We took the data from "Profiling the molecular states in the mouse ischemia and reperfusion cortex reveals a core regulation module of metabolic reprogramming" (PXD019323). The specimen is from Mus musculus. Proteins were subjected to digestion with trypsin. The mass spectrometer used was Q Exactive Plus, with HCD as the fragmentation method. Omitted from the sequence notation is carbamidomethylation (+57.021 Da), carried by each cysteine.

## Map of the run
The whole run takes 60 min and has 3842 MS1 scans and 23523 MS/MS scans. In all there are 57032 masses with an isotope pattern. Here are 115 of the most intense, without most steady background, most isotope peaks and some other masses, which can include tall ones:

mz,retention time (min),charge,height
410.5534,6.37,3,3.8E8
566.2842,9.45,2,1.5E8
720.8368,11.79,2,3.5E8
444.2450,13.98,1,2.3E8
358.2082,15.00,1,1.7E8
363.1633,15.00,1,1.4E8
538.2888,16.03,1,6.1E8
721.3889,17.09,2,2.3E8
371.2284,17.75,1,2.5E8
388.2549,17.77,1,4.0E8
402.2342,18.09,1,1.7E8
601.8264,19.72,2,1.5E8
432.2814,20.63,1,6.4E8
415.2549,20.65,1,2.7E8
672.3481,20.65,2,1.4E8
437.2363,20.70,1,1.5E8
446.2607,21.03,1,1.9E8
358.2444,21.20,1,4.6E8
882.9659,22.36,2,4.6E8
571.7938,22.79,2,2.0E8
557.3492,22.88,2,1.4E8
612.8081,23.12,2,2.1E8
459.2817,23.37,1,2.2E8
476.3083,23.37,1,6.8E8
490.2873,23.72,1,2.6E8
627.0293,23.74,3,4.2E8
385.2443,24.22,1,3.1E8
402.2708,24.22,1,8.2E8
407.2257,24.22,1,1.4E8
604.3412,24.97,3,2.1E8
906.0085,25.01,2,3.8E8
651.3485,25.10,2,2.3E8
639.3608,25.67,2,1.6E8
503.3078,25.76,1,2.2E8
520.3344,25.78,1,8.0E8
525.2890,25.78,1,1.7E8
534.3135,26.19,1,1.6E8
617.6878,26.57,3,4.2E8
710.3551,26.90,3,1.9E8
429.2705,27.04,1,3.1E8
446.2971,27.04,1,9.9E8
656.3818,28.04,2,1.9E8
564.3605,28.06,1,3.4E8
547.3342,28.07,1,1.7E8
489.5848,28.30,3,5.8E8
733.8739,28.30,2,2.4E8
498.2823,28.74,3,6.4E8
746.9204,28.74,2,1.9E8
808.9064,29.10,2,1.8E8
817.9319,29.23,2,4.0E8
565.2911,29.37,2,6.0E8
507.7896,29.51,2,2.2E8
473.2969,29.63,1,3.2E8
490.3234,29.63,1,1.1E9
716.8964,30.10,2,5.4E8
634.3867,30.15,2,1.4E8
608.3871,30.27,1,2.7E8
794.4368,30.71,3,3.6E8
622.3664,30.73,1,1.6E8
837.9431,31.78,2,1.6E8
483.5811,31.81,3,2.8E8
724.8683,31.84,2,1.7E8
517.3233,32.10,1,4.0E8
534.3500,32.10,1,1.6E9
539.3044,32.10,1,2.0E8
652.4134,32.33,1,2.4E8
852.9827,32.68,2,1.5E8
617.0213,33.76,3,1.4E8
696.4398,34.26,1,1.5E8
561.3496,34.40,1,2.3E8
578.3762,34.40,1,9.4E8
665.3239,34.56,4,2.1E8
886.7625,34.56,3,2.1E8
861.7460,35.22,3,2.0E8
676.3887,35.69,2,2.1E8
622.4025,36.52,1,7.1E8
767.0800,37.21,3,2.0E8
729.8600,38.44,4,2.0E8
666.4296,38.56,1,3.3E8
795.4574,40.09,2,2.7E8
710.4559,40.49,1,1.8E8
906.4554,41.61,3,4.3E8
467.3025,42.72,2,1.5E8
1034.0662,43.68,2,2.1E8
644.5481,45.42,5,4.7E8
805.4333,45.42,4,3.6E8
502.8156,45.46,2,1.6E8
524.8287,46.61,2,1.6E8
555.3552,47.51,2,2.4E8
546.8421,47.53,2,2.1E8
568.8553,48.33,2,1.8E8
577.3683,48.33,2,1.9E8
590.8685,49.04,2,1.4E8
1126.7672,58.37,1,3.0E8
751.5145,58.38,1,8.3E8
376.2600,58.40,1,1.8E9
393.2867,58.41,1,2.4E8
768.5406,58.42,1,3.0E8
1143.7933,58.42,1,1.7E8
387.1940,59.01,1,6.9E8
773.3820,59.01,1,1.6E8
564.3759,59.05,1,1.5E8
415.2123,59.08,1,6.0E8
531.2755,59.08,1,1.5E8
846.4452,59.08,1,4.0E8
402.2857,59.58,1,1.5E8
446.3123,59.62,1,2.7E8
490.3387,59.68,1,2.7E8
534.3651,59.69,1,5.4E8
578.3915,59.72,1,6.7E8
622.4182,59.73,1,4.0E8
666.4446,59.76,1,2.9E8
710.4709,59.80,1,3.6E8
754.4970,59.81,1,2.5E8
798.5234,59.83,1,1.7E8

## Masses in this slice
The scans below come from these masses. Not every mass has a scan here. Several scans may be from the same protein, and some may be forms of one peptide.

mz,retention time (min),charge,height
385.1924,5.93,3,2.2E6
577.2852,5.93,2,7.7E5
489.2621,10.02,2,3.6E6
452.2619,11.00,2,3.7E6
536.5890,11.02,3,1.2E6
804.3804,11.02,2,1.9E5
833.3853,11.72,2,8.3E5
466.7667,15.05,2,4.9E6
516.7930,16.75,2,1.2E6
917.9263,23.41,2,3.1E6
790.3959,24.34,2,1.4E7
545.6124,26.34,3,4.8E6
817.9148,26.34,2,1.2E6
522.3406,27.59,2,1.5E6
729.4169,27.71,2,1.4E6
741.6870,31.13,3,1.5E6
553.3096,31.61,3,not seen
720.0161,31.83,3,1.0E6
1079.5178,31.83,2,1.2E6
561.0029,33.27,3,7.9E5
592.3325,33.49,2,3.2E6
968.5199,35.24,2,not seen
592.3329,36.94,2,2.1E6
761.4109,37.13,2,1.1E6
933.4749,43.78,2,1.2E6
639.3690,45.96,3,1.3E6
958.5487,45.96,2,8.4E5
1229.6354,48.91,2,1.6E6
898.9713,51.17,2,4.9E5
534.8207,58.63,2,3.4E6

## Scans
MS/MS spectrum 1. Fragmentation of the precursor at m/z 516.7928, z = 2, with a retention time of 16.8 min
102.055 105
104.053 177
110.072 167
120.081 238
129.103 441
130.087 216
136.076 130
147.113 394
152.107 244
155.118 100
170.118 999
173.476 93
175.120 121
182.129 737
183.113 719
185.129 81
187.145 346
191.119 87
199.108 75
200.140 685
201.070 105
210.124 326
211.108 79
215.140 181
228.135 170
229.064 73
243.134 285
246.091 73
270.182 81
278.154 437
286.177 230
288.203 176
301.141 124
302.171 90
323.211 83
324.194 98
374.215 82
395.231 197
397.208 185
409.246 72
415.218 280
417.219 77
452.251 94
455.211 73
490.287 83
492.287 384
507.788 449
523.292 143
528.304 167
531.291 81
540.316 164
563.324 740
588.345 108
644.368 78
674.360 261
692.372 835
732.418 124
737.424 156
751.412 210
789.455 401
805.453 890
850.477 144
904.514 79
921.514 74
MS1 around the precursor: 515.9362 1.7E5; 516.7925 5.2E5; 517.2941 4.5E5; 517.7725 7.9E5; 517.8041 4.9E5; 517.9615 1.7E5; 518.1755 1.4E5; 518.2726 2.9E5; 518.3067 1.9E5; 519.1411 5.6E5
Peak labels:
147.113	y1
278.154	y2
492.287	y3
563.324	y4
692.372	y5
805.453	y6
904.514	y7
228.135	b2
129.103	y1-H2O
130.087	y1-NH3
674.360	y5-H2O
210.124	b2-H2O
211.108	b2-NH3
323.211	b3-H2O
324.194	b3-NH3
452.251	b4-H2O
523.292	b5-H2O
737.424	b6-H2O
200.140	a2
507.788	prec-H2O^2
215.140	LE-CO internal
243.134	LE internal
286.177	AK[+86.0368] internal
397.208	EAK[+86.0368]-H2O internal
415.218	EAK[+86.0368] internal
417.219	AK[+86.0368]M internal
528.304	LEAK[+86.0368] internal
102.055	immonium E
104.053	immonium M
ID: QVLEAK[+86.0368]MK [90%]

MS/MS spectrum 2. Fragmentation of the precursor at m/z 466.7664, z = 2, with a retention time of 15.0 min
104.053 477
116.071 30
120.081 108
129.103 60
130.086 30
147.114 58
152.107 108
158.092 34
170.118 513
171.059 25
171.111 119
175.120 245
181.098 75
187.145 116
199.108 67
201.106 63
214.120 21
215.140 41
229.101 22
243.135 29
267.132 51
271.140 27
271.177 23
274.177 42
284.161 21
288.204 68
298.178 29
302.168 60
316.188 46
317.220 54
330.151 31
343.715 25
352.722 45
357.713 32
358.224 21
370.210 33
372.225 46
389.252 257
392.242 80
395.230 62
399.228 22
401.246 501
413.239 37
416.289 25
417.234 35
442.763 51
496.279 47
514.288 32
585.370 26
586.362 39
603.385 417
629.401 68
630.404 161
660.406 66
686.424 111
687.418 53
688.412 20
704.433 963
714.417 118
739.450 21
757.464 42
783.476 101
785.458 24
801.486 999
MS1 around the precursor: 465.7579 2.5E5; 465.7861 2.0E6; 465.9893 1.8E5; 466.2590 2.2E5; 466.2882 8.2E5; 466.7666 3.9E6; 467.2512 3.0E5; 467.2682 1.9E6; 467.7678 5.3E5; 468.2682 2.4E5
Peak labels:
175.120	y1
288.204	y2
389.252	y3
603.385	y4
704.433	y5
352.722	y5^2
801.486	y6
401.246	y6^2
229.101	b2
330.151	b3
158.092	y1-NH3
271.177	y2-NH3
372.225	y3-NH3
585.370	y4-H2O
586.362	y4-NH3
686.424	y5-H2O
343.715	y5-H2O^2
783.476	y6-H2O
392.242	y6-H2O^2
201.106	a2
181.098	PT-H2O internal
187.145	TL-CO internal
199.108	PT internal
215.140	TL internal
298.178	TK[+86.0368]-H2O internal
316.188	TK[+86.0368] internal
395.230	PTK[+86.0368]-H2O internal
399.228	TK[+86.0368]T-H2O internal
413.239	PTK[+86.0368] internal
417.234	TK[+86.0368]T internal
514.288	PTK[+86.0368]T internal
104.053	immonium M
ID: MPTK[+86.0368]TLR [90%]

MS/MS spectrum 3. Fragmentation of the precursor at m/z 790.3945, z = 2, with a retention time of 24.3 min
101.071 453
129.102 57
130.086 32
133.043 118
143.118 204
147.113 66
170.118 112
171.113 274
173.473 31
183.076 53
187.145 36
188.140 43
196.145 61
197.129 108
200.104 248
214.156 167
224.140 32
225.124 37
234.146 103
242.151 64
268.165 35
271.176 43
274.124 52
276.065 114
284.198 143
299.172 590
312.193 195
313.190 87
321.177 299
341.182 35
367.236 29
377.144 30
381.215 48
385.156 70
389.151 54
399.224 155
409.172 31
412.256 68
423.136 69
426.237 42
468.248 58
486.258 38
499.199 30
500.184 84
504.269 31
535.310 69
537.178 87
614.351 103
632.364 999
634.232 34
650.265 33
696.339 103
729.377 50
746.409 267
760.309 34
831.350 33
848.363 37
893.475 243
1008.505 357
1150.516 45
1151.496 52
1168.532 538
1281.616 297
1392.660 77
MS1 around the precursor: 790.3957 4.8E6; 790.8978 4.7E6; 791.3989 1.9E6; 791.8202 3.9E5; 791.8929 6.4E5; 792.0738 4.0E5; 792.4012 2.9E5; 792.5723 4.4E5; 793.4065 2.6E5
Peak labels:
147.113	y1
234.146	y2
321.177	y3
535.310	y4
632.364	y5
746.409	y6
893.475	y7
1008.505	y8
1168.532	y9
1281.616	y10
171.113	b2
299.172	b3
412.256	b4
129.102	y1-H2O
130.086	y1-NH3
614.351	y5-H2O
729.377	y6-NH3
1150.516	y9-H2O
1151.496	y9-NH3
1392.660	y11-NH3
696.339	y11-H2O^2
143.118	a2
271.176	a3
200.104	AQ internal
214.156	QL-CO internal
242.151	QL internal
274.124	LC internal
276.065	CD internal
284.198	PK[+86.0368]-CO internal
312.193	PK[+86.0368] internal
313.190	AQL internal
377.144	DFN internal
381.215	PK[+86.0368]S-H2O internal
389.151	LCD internal
399.224	PK[+86.0368]S internal
423.136	CDF internal
426.237	NPK[+86.0368] internal
486.258	PK[+86.0368]SS internal
537.178	CDFN internal
101.071	immonium Q
133.043	immonium C(cam)
ID: VAQLCDFNPK[+86.0368]SSK [90%]

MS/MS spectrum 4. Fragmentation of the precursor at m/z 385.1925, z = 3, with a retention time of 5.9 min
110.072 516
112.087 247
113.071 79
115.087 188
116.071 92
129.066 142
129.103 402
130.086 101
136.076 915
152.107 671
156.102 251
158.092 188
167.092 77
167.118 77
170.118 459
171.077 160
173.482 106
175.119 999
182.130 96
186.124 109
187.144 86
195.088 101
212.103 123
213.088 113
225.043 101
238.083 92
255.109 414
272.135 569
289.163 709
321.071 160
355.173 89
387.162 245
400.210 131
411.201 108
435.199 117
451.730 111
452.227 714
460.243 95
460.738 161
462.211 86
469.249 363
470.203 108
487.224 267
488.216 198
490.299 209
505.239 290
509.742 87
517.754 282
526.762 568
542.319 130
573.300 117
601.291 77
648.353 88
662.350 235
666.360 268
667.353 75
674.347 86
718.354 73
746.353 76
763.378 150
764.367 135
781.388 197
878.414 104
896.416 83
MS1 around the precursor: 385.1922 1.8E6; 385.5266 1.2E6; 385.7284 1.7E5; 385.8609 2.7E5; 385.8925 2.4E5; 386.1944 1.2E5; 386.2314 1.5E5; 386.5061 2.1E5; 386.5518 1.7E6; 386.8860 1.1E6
Peak labels:
175.119	y1
289.163	y2
452.227	y3
666.360	y4
781.388	y5
469.249	y6^2
526.762	y7^2
488.216	b4
158.092	y1-NH3
272.135	y2-NH3
435.199	y3-NH3
648.353	y4-H2O
763.378	y5-H2O
764.367	y5-NH3
460.243	y6-H2O^2
460.738	y6-NH3^2
517.754	y7-H2O^2
355.173	b3-H2O
470.203	b4-H2O
387.162	DRD internal
112.087	immonium R-NH3
136.076	immonium Y
ID: TDRDK[+86.0368]YNR [90%]

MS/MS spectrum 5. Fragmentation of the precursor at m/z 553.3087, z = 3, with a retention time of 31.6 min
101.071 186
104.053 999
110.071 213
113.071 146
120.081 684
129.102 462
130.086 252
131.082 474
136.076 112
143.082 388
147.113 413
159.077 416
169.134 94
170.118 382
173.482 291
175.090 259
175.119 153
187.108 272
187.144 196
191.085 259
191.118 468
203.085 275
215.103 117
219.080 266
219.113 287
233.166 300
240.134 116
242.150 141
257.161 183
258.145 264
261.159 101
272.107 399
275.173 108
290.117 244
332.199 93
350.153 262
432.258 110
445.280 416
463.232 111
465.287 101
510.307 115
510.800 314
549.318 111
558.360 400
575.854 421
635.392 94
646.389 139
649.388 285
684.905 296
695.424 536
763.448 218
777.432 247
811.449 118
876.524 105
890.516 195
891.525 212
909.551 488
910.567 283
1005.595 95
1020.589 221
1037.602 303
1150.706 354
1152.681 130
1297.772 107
Peak labels:
147.113	y1
275.173	y2
445.280	y4
558.360	y5
695.424	y6
909.551	y7
1037.602	y8
1150.706	y9
575.854	y9^2
1297.772	y10
649.388	y10^2
684.905	y11^2
159.077	b2
290.117	b3
129.102	y1-H2O
130.086	y1-NH3
257.161	y2-H2O
258.145	y2-NH3
1020.589	y8-NH3
510.800	y8-NH3^2
272.107	b3-H2O
131.082	a2
175.090	MA-CO internal
191.085	SM-CO internal
191.118	AF-CO internal
203.085	MA internal
219.080	SM internal
219.113	AF internal
233.166	FL-CO internal
242.150	LQ internal
261.159	FL internal
332.199	AFL internal
350.153	MAF internal
465.287	K[+86.0368]HL internal
101.071	immonium Q
104.053	immonium M
110.071	immonium H
120.081	immonium F
ID: ASMAFLQK[+86.0368]HLGLQK [90%]

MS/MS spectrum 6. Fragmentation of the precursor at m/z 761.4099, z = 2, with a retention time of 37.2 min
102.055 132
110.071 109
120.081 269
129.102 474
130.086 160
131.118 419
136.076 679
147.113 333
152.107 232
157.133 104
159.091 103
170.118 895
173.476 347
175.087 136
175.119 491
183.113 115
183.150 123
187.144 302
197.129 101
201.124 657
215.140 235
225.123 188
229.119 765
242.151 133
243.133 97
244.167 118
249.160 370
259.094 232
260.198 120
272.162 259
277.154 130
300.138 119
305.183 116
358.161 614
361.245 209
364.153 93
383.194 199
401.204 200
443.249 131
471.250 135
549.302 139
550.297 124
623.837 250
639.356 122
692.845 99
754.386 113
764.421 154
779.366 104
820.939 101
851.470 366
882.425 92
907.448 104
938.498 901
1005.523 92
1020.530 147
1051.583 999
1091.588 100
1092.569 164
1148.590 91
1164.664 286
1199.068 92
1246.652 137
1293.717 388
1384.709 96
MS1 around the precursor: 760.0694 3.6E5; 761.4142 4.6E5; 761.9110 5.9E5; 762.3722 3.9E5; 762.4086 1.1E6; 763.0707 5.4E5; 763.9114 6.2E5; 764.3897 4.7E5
Peak labels:
175.119	y1
550.297	y4
764.421	y5
851.470	y6
938.498	y7
1051.583	y8
1164.664	y9
1293.717	y10
229.119	b2
358.161	b3
471.250	b4
201.124	a2
443.249	a4
102.055	immonium E
120.081	immonium F
ID: VEEILSSK[+86.0368]LFDR [90%]

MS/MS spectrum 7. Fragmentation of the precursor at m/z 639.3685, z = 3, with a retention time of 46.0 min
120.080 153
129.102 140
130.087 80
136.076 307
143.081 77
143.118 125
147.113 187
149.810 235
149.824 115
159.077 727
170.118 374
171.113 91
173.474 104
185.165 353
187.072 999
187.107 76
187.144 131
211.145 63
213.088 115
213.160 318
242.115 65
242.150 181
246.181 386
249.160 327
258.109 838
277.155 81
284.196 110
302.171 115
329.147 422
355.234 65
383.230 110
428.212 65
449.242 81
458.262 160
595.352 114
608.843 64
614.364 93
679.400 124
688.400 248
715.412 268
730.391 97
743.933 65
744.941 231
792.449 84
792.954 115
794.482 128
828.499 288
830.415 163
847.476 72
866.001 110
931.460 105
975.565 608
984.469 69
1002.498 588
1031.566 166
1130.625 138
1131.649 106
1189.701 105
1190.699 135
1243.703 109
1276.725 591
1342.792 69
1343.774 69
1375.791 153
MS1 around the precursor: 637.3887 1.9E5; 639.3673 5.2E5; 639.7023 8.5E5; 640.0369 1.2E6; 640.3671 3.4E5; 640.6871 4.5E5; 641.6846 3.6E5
Peak labels:
147.113	y1
246.181	y2
458.262	y4
614.364	y5
715.412	y6
828.499	y7
975.565	y8
1189.701	y9
595.352	y9^2
1276.725	y10
1375.791	y11
688.400	y11^2
744.941	y12^2
794.482	y13^2
187.072	b2
258.109	b3
329.147	b4
428.212	b5
129.102	y1-H2O
130.087	y1-NH3
679.400	y11-H2O^2
159.077	a2
143.081	AA internal
143.118	AV-CO internal
171.113	AV internal
185.165	VL-CO internal
187.107	VS internal
213.088	PD internal
213.160	VL internal
242.150	AAV internal
284.196	AVL internal
302.171	SK[+86.0368] internal
355.234	AAVL internal
449.242	SK[+86.0368]F internal
120.080	immonium F
1190.699	y9 iso1
ID: DAAAVLVSK[+86.0368]FITRPDVK [90%]

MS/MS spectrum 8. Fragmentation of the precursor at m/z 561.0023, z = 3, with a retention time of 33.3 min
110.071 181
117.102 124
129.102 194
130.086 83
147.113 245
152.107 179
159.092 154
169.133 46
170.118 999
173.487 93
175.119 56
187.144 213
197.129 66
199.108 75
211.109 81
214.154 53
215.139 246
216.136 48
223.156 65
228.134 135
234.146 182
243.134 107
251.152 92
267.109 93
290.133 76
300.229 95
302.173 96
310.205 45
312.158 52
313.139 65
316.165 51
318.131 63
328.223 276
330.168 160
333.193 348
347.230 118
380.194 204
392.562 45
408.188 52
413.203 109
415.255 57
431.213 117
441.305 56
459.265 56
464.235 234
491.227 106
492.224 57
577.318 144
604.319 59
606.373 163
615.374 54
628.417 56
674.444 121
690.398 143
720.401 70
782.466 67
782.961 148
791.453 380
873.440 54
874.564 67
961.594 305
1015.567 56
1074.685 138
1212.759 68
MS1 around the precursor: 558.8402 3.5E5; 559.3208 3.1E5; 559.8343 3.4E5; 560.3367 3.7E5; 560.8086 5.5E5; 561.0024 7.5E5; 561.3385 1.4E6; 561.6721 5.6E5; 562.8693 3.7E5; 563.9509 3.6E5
Peak labels:
147.113	y1
234.146	y2
347.230	y3
674.444	y5
874.564	y7
961.594	y8
1074.685	y9
606.373	y10^2
791.453	y13^2
228.134	b2
720.401	b6
129.102	y1-H2O
130.086	y1-NH3
216.136	y2-H2O
782.466	y13-H2O^2
782.961	y13-NH3^2
211.109	b2-NH3
380.194	IEH internal
415.255	K[+86.0368]LS internal
441.305	LIK[+86.0368] internal
110.071	immonium H
ID: VQIEHISSLIK[+86.0368]LSK [85%]

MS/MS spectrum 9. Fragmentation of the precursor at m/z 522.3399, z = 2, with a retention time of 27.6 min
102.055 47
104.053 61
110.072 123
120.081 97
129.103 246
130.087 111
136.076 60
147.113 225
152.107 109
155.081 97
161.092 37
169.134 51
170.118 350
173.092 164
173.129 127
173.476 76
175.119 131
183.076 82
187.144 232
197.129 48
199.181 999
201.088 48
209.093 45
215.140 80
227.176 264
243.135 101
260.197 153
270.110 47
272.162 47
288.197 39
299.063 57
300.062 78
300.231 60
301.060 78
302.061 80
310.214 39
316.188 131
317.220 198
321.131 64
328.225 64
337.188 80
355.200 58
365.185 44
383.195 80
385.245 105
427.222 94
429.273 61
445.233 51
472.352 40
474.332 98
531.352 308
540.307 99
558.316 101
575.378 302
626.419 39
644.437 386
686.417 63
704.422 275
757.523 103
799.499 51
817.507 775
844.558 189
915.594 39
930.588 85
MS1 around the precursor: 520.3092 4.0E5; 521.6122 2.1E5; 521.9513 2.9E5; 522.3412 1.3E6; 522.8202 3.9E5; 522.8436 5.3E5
Peak labels:
147.113	y1
260.197	y2
474.332	y3
575.378	y4
704.422	y5
817.507	y6
930.588	y7
227.176	b2
129.103	y1-H2O
130.087	y1-NH3
686.417	y5-H2O
799.499	y6-H2O
199.181	a2
427.222	ETK[+86.0368]-H2O internal
429.273	TK[+86.0368]I internal
445.233	ETK[+86.0368] internal
558.316	LETK[+86.0368] internal
102.055	immonium E
ID: LILETK[+86.0368]IK [90%]

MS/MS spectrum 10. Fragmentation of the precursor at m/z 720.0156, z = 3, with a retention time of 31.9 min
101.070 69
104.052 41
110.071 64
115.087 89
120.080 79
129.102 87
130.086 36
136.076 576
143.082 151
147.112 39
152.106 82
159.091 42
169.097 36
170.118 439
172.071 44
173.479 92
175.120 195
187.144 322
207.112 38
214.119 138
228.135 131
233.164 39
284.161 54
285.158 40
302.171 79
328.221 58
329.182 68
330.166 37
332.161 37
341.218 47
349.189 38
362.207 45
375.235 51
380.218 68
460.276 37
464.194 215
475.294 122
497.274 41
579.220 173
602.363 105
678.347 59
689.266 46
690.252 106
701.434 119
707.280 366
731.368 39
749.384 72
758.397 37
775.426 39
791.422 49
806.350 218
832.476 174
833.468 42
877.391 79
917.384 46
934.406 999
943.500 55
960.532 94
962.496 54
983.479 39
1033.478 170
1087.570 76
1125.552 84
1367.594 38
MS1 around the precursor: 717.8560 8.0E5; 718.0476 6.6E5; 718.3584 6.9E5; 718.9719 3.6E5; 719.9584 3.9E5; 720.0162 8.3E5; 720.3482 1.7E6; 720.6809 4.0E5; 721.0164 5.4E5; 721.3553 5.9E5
Peak labels:
175.120	y1
464.194	y3
579.220	y4
707.280	y5
806.350	y6
877.391	y7
934.406	y8
1033.478	y9
1367.594	y12
143.082	b2
214.119	b3
678.347	b6
962.496	b9
1125.552	b10
689.266	y5-H2O
690.252	y5-NH3
917.384	y8-NH3
115.087	a2
172.071	GN internal
228.135	VQ internal
284.161	SK[+86.0368]-H2O internal
285.158	LGN internal
302.171	SK[+86.0368] internal
328.221	K[+86.0368]L internal
101.070	immonium Q
136.076	immonium Y
ID: AAAYSK[+86.0368]LGNYVGAVQDCER [90%]

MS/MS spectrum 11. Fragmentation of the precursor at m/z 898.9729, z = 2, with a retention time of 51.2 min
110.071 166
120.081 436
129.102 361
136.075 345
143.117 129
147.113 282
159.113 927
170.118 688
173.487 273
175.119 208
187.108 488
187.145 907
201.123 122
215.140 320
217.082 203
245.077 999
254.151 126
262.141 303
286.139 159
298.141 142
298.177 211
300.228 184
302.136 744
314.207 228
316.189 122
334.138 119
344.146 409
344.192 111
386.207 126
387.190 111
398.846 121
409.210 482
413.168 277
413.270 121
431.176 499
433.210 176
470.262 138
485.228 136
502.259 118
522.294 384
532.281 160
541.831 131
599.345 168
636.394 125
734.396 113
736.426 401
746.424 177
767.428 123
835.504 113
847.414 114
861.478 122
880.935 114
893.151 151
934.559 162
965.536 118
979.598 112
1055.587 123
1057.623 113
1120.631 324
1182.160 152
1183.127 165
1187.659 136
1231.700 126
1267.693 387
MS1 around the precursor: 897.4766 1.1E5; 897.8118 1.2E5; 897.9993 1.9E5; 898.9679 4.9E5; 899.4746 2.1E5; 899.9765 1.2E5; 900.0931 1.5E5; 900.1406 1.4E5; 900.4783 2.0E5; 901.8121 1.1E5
Peak labels:
147.113	y1
262.141	y2
409.210	y3
522.294	y4
736.426	y5
835.504	y6
934.559	y7
1120.631	y9
1267.693	y10
187.108	b2
302.136	b3
431.176	b4
129.102	y1-H2O
413.168	b4-H2O
159.113	a2
286.139	GEV internal
334.138	FGE internal
344.146	VDE internal
433.210	EVFG internal
120.081	immonium F
ID: SVDEVFGEVVK[+86.0368]IFDK [90%]

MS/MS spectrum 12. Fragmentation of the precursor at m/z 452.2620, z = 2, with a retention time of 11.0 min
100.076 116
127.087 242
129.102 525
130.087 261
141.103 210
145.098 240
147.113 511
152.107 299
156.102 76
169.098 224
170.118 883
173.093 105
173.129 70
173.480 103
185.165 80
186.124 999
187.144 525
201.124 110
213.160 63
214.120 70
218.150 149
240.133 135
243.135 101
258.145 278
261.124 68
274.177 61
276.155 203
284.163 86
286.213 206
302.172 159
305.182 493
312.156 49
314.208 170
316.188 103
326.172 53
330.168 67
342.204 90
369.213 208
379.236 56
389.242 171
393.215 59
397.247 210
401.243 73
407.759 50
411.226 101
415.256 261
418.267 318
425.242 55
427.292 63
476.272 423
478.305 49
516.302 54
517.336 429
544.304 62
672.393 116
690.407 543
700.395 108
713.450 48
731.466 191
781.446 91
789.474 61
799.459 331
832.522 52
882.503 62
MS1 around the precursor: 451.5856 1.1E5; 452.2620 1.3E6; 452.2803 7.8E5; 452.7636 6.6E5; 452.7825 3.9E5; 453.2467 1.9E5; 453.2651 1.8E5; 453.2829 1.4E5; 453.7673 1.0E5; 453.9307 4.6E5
Peak labels:
147.113	y1
276.155	y2
389.242	y3
476.272	y4
690.407	y5
789.474	y6
214.120	b2
258.145	b4^2
129.102	y1-H2O
130.087	y1-NH3
672.393	y5-H2O
411.226	b3-NH3
186.124	a2
312.156	SLE-H2O internal
330.168	SLE internal
397.247	K[+86.0368]SL-H2O internal
401.243	VK[+86.0368]S internal
415.256	K[+86.0368]SL internal
ID: NVK[+86.0368]SLEK [90%]

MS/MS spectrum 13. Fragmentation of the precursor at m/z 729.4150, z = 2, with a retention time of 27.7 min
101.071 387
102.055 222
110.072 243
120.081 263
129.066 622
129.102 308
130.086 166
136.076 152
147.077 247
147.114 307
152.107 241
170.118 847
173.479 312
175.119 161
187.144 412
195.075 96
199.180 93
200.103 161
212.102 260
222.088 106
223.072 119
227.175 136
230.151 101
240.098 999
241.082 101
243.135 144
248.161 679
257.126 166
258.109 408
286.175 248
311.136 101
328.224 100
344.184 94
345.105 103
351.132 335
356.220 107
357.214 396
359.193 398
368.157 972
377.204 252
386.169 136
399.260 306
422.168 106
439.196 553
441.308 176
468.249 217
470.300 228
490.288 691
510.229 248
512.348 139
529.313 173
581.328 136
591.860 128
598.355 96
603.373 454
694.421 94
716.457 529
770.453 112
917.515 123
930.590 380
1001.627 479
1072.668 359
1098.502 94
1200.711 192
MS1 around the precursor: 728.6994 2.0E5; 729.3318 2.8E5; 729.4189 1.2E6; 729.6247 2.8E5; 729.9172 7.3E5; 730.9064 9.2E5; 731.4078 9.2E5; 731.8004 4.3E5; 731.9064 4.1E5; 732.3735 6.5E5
Peak labels:
147.114	y1
248.161	y2
377.204	y3
490.288	y4
603.373	y5
716.457	y6
930.590	y7
1001.627	y8
1072.668	y9
258.109	b2
386.169	b3
129.102	y1-H2O
130.086	y1-NH3
230.151	y2-H2O
359.193	y3-H2O
591.860	y10-H2O^2
240.098	b2-H2O
241.082	b2-NH3
368.157	b3-H2O
439.196	b4-H2O
510.229	b5-H2O
102.055	a1
199.180	LI-CO internal
200.103	QA internal
227.175	LI internal
243.135	LE internal
257.126	QQ internal
286.175	AK[+86.0368] internal
328.224	K[+86.0368]L internal
344.184	LET internal
356.220	ILE internal
357.214	AAK[+86.0368] internal
399.260	AK[+86.0368]L internal
441.308	K[+86.0368]LI internal
470.300	AAK[+86.0368]L internal
512.348	AK[+86.0368]LI internal
101.071	immonium Q
ID: EQQAAK[+86.0368]LILETK [90%]

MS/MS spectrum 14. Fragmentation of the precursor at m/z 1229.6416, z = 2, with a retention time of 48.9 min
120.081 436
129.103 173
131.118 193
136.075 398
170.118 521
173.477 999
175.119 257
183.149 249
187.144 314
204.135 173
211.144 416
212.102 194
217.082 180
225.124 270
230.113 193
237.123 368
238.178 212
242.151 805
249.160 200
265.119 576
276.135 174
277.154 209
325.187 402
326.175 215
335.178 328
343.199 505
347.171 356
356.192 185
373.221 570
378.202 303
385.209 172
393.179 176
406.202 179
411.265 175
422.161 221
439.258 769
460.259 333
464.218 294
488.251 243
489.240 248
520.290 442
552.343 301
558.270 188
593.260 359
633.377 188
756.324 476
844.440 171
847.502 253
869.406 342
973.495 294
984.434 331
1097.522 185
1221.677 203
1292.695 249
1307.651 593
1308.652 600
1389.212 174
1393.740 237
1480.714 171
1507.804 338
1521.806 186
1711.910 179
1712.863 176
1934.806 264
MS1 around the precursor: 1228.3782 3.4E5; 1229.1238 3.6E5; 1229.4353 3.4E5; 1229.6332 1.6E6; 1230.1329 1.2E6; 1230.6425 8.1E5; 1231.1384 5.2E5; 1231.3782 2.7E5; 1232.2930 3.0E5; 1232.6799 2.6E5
Peak labels:
204.135	y2
335.178	y3
464.218	y4
593.260	y5
756.324	y6
869.406	y7
984.434	y8
1097.522	y9
1307.651	y11
1521.806	y12
242.151	b2
343.199	b3
129.103	y1-H2O
225.124	b2-NH3
325.187	b3-H2O
326.175	b3-NH3
488.251	b4-H2O
489.240	b4-NH3
378.202	TYL internal
393.179	QTY internal
439.258	PIID internal
552.343	PIIDL internal
136.075	immonium Y
1308.652	y11 iso1
ID: IQTYLESTK[+86.0368]PIIDLYEEMGK as its M+1 isotope [90%]

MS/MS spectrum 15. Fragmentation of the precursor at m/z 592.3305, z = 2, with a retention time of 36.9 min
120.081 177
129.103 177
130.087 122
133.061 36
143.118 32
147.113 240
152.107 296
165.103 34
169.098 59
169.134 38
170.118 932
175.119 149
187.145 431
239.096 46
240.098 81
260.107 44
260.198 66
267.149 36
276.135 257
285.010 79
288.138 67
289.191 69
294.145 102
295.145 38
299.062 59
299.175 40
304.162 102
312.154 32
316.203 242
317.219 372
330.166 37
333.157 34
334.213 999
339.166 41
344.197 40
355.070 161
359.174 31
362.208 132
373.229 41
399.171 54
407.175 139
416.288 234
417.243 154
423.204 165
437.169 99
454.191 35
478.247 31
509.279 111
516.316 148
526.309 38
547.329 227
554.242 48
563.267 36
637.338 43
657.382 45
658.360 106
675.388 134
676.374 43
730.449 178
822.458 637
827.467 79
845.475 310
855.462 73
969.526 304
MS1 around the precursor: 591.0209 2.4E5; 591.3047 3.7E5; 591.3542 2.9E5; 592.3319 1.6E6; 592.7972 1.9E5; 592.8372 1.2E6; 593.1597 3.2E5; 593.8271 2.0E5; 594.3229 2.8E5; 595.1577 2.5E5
Peak labels:
147.113	y1
260.198	y2
317.219	y3
416.288	y4
547.329	y5
675.388	y6
822.458	y7
969.526	y8
362.208	b2
509.279	b3
637.338	b4
129.103	y1-H2O
130.087	y1-NH3
658.360	y6-NH3
344.197	b2-H2O
187.145	a1
334.213	a2
260.107	QM internal
267.149	FF-CO internal
276.135	FQ internal
288.138	MVG internal
295.145	FF internal
359.174	QMV internal
407.175	FQM internal
423.204	FFQ internal
554.242	FFQM internal
120.081	immonium F
ID: K[+86.0368]FFQMVGLK [90%]

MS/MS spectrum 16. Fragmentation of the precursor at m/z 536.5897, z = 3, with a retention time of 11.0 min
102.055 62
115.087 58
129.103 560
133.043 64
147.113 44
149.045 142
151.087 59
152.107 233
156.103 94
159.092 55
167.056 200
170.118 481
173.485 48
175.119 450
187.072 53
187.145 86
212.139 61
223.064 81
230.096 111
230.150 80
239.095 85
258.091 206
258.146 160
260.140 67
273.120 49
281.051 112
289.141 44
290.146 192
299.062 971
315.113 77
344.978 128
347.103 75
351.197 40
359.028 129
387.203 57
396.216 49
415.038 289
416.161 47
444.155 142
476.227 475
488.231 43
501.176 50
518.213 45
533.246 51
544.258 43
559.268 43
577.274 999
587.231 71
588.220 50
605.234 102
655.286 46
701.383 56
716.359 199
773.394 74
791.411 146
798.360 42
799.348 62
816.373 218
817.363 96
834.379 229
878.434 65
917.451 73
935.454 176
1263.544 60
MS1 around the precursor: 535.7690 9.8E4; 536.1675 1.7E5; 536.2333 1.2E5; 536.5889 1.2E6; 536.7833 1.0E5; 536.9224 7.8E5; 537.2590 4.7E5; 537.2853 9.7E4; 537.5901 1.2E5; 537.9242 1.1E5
Peak labels:
175.119	y1
290.146	y2
476.227	y3
577.274	y4
289.141	y4^2
791.411	y5
878.434	y6
935.454	y7
230.150	b2
544.258	b5
817.363	b8
273.120	y2-NH3
559.268	y4-H2O
773.394	y5-H2O
387.203	y5-H2O^2
917.451	y7-H2O
1263.544	y10-H2O
212.139	b2-H2O
655.286	b6-H2O
799.348	b8-H2O
315.113	PCG internal
347.103	CGE internal
416.161	TPCG internal
444.155	PCGE internal
501.176	PCGEG internal
102.055	immonium E
133.043	immonium C(cam)
159.092	immonium W
ID: KTPCGEGSK[+86.0368]TWDR [90%]

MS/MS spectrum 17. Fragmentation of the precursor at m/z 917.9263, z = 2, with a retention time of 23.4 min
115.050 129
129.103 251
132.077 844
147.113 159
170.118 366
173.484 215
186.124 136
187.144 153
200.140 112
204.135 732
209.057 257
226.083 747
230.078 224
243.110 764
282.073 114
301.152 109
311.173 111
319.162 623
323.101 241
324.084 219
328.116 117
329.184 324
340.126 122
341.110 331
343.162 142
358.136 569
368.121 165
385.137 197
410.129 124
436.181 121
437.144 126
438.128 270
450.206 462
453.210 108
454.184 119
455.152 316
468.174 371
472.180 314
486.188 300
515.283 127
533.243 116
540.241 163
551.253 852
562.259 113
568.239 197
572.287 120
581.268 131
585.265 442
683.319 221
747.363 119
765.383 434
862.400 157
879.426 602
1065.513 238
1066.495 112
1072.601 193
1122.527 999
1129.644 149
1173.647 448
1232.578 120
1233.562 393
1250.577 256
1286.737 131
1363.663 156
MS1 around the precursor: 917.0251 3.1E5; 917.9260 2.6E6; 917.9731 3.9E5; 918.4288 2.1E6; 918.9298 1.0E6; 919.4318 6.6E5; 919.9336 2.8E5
Peak labels:
147.113	y1
204.135	y2
319.162	y3
450.206	y4
551.253	y5
765.383	y6
879.426	y7
1065.513	y8
1122.527	y9
1250.577	y10
1363.663	y11
243.110	b2
358.136	b3
472.180	b4
585.265	b5
129.103	y1-H2O
186.124	y2-H2O
301.152	y3-H2O
533.243	y5-H2O
862.400	y7-NH3
1232.578	y10-H2O
1233.562	y10-NH3
226.083	b2-NH3
340.126	b3-H2O
341.110	b3-NH3
455.152	b4-NH3
568.239	b5-NH3
230.078	DN internal
329.184	NK[+86.0368] internal
343.162	DNL internal
562.259	K[+86.0368]TMD internal
572.287	GWNK[+86.0368] internal
ID: NQDNLQGWNK[+86.0368]TMDGK [90%]

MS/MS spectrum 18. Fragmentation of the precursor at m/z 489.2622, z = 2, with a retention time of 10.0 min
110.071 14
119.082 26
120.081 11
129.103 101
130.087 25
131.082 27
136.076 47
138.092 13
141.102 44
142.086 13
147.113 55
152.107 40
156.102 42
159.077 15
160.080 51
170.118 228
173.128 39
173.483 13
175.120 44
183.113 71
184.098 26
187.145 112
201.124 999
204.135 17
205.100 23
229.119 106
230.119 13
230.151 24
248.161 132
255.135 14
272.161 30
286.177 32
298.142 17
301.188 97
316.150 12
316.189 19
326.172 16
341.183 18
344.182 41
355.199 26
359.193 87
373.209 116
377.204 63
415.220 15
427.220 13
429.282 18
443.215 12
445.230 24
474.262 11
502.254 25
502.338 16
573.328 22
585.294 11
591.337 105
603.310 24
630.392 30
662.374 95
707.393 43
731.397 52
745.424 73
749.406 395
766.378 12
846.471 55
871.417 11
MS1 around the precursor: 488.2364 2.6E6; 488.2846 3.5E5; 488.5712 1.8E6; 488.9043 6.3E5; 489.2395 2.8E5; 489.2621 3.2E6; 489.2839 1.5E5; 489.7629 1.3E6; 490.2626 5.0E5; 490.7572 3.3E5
Peak labels:
147.113	y1
248.161	y2
377.204	y3
591.337	y4
662.374	y5
749.406	y6
229.119	b2
316.150	b3
129.103	y1-H2O
130.087	y1-NH3
230.151	y2-H2O
359.193	y3-H2O
573.328	y4-H2O
731.397	y6-H2O
298.142	b3-H2O
201.124	a2
131.082	SA-CO internal
159.077	SA internal
272.161	LSA internal
286.177	AK[+86.0368] internal
316.189	K[+86.0368]E-CO internal
326.172	K[+86.0368]E-H2O internal
344.182	K[+86.0368]E internal
355.199	SAK[+86.0368]-H2O internal
373.209	SAK[+86.0368] internal
415.220	AK[+86.0368]E internal
427.220	K[+86.0368]ET-H2O internal
445.230	K[+86.0368]ET internal
502.254	SAK[+86.0368]E internal
ID: DLSAK[+86.0368]ETK [90%]

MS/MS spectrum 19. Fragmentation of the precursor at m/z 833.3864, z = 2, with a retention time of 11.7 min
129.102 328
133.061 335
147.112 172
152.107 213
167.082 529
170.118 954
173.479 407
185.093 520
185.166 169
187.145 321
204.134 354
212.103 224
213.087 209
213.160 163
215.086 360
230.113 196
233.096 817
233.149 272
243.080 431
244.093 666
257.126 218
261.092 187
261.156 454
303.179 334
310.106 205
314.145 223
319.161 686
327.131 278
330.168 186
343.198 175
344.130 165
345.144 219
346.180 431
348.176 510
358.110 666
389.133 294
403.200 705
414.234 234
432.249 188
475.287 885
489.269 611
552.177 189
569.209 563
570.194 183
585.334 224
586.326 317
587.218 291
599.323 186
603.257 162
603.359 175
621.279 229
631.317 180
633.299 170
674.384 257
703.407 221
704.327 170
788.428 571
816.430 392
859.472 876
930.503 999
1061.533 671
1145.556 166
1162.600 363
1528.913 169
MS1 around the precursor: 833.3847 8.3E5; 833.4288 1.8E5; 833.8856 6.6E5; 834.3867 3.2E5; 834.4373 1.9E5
Peak labels:
147.112	y1
261.156	y2
475.287	y3
674.384	y5
788.428	y6
859.472	y7
930.503	y8
1061.533	y9
1162.600	y10
261.092	b2
129.102	y1-H2O
585.334	y4-H2O
586.326	y4-NH3
1145.556	y10-NH3
243.080	b2-H2O
358.110	b3-H2O
587.218	b5-H2O
233.096	a2
257.126	AAN internal
314.145	NAQ internal
327.131	DQT-H2O internal
345.144	DQT internal
414.234	AQK[+86.0368] internal
ID: EMDQTMAANAQK[+86.0368]NK [90%]

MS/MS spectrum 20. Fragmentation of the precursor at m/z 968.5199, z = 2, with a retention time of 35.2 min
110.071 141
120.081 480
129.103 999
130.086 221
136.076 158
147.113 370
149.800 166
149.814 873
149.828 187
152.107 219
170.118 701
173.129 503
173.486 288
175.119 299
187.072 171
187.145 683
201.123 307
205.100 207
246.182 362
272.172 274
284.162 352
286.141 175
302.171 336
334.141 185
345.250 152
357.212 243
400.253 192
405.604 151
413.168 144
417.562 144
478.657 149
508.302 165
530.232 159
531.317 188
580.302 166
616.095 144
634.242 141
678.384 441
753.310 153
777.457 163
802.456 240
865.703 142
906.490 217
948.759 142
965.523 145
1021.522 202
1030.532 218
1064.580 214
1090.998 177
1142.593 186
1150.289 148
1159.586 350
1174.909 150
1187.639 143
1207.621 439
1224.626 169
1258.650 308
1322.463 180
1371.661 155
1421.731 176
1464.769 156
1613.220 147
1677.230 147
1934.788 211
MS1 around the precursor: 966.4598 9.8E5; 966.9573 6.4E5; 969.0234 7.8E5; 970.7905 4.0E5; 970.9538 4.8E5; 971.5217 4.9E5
Peak labels:
147.113	y1
246.182	y2
345.250	y3
531.317	y5
678.384	y6
777.457	y7
906.490	y8
1021.522	y9
1207.621	y11
1421.731	y12
357.212	b3
1030.532	b9
1159.586	b10
580.302	b10^2
1258.650	b11
129.103	y1-H2O
130.086	y1-NH3
286.141	GEV internal
334.141	FGE internal
120.081	immonium F
ID: KIDASK[+86.0368]SVDEVFGEVVK [90%]

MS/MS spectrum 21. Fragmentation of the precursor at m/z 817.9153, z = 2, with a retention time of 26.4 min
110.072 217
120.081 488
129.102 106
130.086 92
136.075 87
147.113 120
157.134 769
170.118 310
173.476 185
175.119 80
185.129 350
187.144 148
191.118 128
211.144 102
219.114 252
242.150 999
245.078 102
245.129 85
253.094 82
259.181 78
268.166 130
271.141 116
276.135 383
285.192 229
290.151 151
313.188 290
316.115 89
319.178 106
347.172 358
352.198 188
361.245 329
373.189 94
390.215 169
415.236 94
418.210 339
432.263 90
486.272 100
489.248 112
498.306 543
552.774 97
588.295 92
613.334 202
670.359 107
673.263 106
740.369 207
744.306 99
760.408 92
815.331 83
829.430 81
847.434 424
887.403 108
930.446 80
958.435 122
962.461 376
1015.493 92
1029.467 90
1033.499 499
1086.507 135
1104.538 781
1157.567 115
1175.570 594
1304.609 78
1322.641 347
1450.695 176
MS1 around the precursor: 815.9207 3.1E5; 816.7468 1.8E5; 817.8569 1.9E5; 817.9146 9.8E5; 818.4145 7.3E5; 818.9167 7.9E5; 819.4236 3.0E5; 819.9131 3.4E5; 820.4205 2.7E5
Peak labels:
147.113	y1
361.245	y2
498.306	y3
613.334	y4
760.408	y5
847.434	y6
962.461	y7
1033.499	y8
1104.538	y9
552.774	y9^2
1175.570	y10
588.295	y10^2
1322.641	y11
1450.695	y13
185.129	b2
242.150	b3
313.188	b4
129.102	y1-H2O
130.086	y1-NH3
829.430	y6-H2O
1015.493	y8-H2O
1157.567	y10-H2O
157.134	a2
285.192	a4
191.118	AF-CO internal
219.114	AF internal
253.094	DH internal
276.135	GAF internal
290.151	AFA internal
347.172	GAFA internal
352.198	HK[+86.0368] internal
110.072	immonium H
120.081	immonium F
ID: AIGAFAAADSFDHK[+86.0368]K [90%]

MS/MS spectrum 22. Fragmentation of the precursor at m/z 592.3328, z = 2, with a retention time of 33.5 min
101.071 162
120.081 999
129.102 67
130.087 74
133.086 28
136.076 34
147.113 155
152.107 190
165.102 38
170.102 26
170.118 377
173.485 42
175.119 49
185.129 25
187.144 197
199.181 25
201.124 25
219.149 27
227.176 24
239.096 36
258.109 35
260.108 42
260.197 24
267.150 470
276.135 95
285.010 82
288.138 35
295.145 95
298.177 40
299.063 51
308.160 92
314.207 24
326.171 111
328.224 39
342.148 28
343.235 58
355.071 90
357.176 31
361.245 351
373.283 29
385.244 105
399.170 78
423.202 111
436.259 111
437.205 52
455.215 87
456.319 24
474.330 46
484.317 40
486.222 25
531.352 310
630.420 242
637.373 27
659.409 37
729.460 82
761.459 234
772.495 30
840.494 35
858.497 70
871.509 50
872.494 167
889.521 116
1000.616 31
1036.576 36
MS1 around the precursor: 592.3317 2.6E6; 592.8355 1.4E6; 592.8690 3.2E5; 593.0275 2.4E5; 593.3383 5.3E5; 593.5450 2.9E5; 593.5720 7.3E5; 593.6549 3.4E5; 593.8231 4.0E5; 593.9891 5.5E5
Peak labels:
147.113	y1
361.245	y2
474.330	y3
531.352	y4
630.420	y5
761.459	y6
889.521	y7
295.145	b2
423.202	b3
129.102	y1-H2O
130.087	y1-NH3
343.235	y2-H2O
456.319	y3-H2O
872.494	y7-NH3
267.150	a2
260.108	QM internal
276.135	FQ internal
288.138	MVG internal
328.224	LK[+86.0368] internal
385.244	GLK[+86.0368] internal
484.317	VGLK[+86.0368] internal
101.071	immonium Q
120.081	immonium F
ID: FFQMVGLK[+86.0368]K [90%]

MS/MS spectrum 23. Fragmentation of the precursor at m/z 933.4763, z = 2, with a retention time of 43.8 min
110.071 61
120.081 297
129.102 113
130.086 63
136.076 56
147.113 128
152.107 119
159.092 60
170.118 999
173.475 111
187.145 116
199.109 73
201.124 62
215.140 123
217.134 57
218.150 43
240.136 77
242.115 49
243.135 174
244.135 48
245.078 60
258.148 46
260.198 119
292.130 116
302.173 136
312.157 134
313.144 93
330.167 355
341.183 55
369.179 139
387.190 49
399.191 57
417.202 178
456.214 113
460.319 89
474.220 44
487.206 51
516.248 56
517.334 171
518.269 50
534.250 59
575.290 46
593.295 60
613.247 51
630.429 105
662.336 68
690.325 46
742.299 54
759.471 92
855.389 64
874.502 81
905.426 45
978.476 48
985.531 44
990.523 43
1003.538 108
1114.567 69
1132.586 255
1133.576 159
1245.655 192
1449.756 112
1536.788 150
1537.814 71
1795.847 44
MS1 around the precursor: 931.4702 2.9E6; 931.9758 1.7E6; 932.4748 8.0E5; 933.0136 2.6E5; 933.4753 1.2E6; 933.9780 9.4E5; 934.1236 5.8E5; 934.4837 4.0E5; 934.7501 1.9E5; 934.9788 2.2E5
Peak labels:
147.113	y1
260.198	y2
460.319	y4
517.334	y5
630.429	y6
759.471	y7
874.502	y8
1003.538	y9
1132.586	y10
1245.655	y11
1449.756	y13
1536.788	y14
330.167	b2
417.202	b3
474.220	b4
129.102	y1-H2O
130.086	y1-NH3
985.531	y9-H2O
1114.567	y10-H2O
312.157	b2-H2O
313.144	b2-NH3
399.191	b3-H2O
456.214	b4-H2O
302.173	a2
201.124	SI internal
215.140	IE-CO internal
240.136	LGS-H2O internal
243.135	IE internal
245.078	ED internal
258.148	LGS internal
292.130	SGF internal
387.190	ELGS internal
487.206	IEED internal
120.081	immonium F
ID: DK[+86.0368]SGFIEEDELGSILK [90%]

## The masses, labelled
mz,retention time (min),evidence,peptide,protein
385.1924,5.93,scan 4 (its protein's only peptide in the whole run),TDRDK[+86.0368]YNR,Ube2d3 (or a close relative) (rests on one peptide)
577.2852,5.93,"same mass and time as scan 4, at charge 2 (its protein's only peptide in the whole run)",TDRDK[+86.0368]YNR,Ube2d3 (or a close relative) (rests on one peptide)
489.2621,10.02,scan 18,DLSAK[+86.0368]ETK,Pvalb
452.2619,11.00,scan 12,NVK[+86.0368]SLEK,Rps20
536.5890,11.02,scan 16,KTPCGEGSK[+86.0368]TWDR,Rps20
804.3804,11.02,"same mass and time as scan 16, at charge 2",KTPCGEGSK[+86.0368]TWDR,Rps20
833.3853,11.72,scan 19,EMDQTMAANAQK[+86.0368]NK,Cmpk1
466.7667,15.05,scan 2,MPTK[+86.0368]TLR,Rps20
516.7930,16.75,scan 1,QVLEAK[+86.0368]MK,Fam81a
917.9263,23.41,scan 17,NQDNLQGWNK[+86.0368]TMDGK,Cmpk1
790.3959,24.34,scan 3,VAQLCDFNPK[+86.0368]SSK,Cltb
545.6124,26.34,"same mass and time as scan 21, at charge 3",AIGAFAAADSFDHK[+86.0368]K,Pvalb
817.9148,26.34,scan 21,AIGAFAAADSFDHK[+86.0368]K,Pvalb
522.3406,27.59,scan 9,LILETK[+86.0368]IK,Fam81a
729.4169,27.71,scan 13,EQQAAK[+86.0368]LILETK,Fam81a
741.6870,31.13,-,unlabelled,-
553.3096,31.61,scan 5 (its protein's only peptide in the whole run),ASMAFLQK[+86.0368]HLGLQK,Pla2g7 (rests on one peptide)
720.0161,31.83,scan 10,AAAYSK[+86.0368]LGNYVGAVQDCER,Sgta
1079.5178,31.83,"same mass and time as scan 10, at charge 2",AAAYSK[+86.0368]LGNYVGAVQDCER,Sgta
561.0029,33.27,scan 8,VQIEHISSLIK[+86.0368]LSK,Psmd11
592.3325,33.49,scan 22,FFQMVGLK[+86.0368]K,Pvalb
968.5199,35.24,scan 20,KIDASK[+86.0368]SVDEVFGEVVK,Cmpk1
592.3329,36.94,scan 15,K[+86.0368]FFQMVGLK,Pvalb
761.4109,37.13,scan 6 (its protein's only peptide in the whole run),VEEILSSK[+86.0368]LFDR,Far1 (rests on one peptide)
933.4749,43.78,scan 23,DK[+86.0368]SGFIEEDELGSILK,Pvalb
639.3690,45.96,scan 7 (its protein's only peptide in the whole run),DAAAVLVSK[+86.0368]FITRPDVK,Tbcd (rests on one peptide)
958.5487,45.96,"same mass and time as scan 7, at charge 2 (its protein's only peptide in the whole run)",DAAAVLVSK[+86.0368]FITRPDVK,Tbcd (rests on one peptide)
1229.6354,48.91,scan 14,IQTYLESTK[+86.0368]PIIDLYEEMGK as its M+1 isotope,Cmpk1
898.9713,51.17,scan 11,SVDEVFGEVVK[+86.0368]IFDK,Cmpk1
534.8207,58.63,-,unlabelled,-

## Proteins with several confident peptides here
- Scans 1, 9 and 13: 3 peptides of Protein FAM81A (Fam81a, Q3UXZ6). These scans cover residues 160-173 and 337-344 of its 364 residues.
- Scans 2, 12 and 16: 3 peptides of Small ribosomal subunit protein uS10 (Rps20, P60867). These scans cover residues 28-34, 56-62 and 67-79 of its 119 residues.
- Scans 11, 14, 17, 19 and 20: 5 peptides of UMP-CMP kinase (Cmpk1, Q9DBP5). These scans cover residues 75-88, 97-111, 152-171 and 174-194 of its 196 residues.
- Scans 15, 18, 21, 22 and 23: 5 peptides of Parvalbumin alpha (Pvalb, P32848). These scans cover residues 15-38, 54-69 and 77-84 of its 110 residues.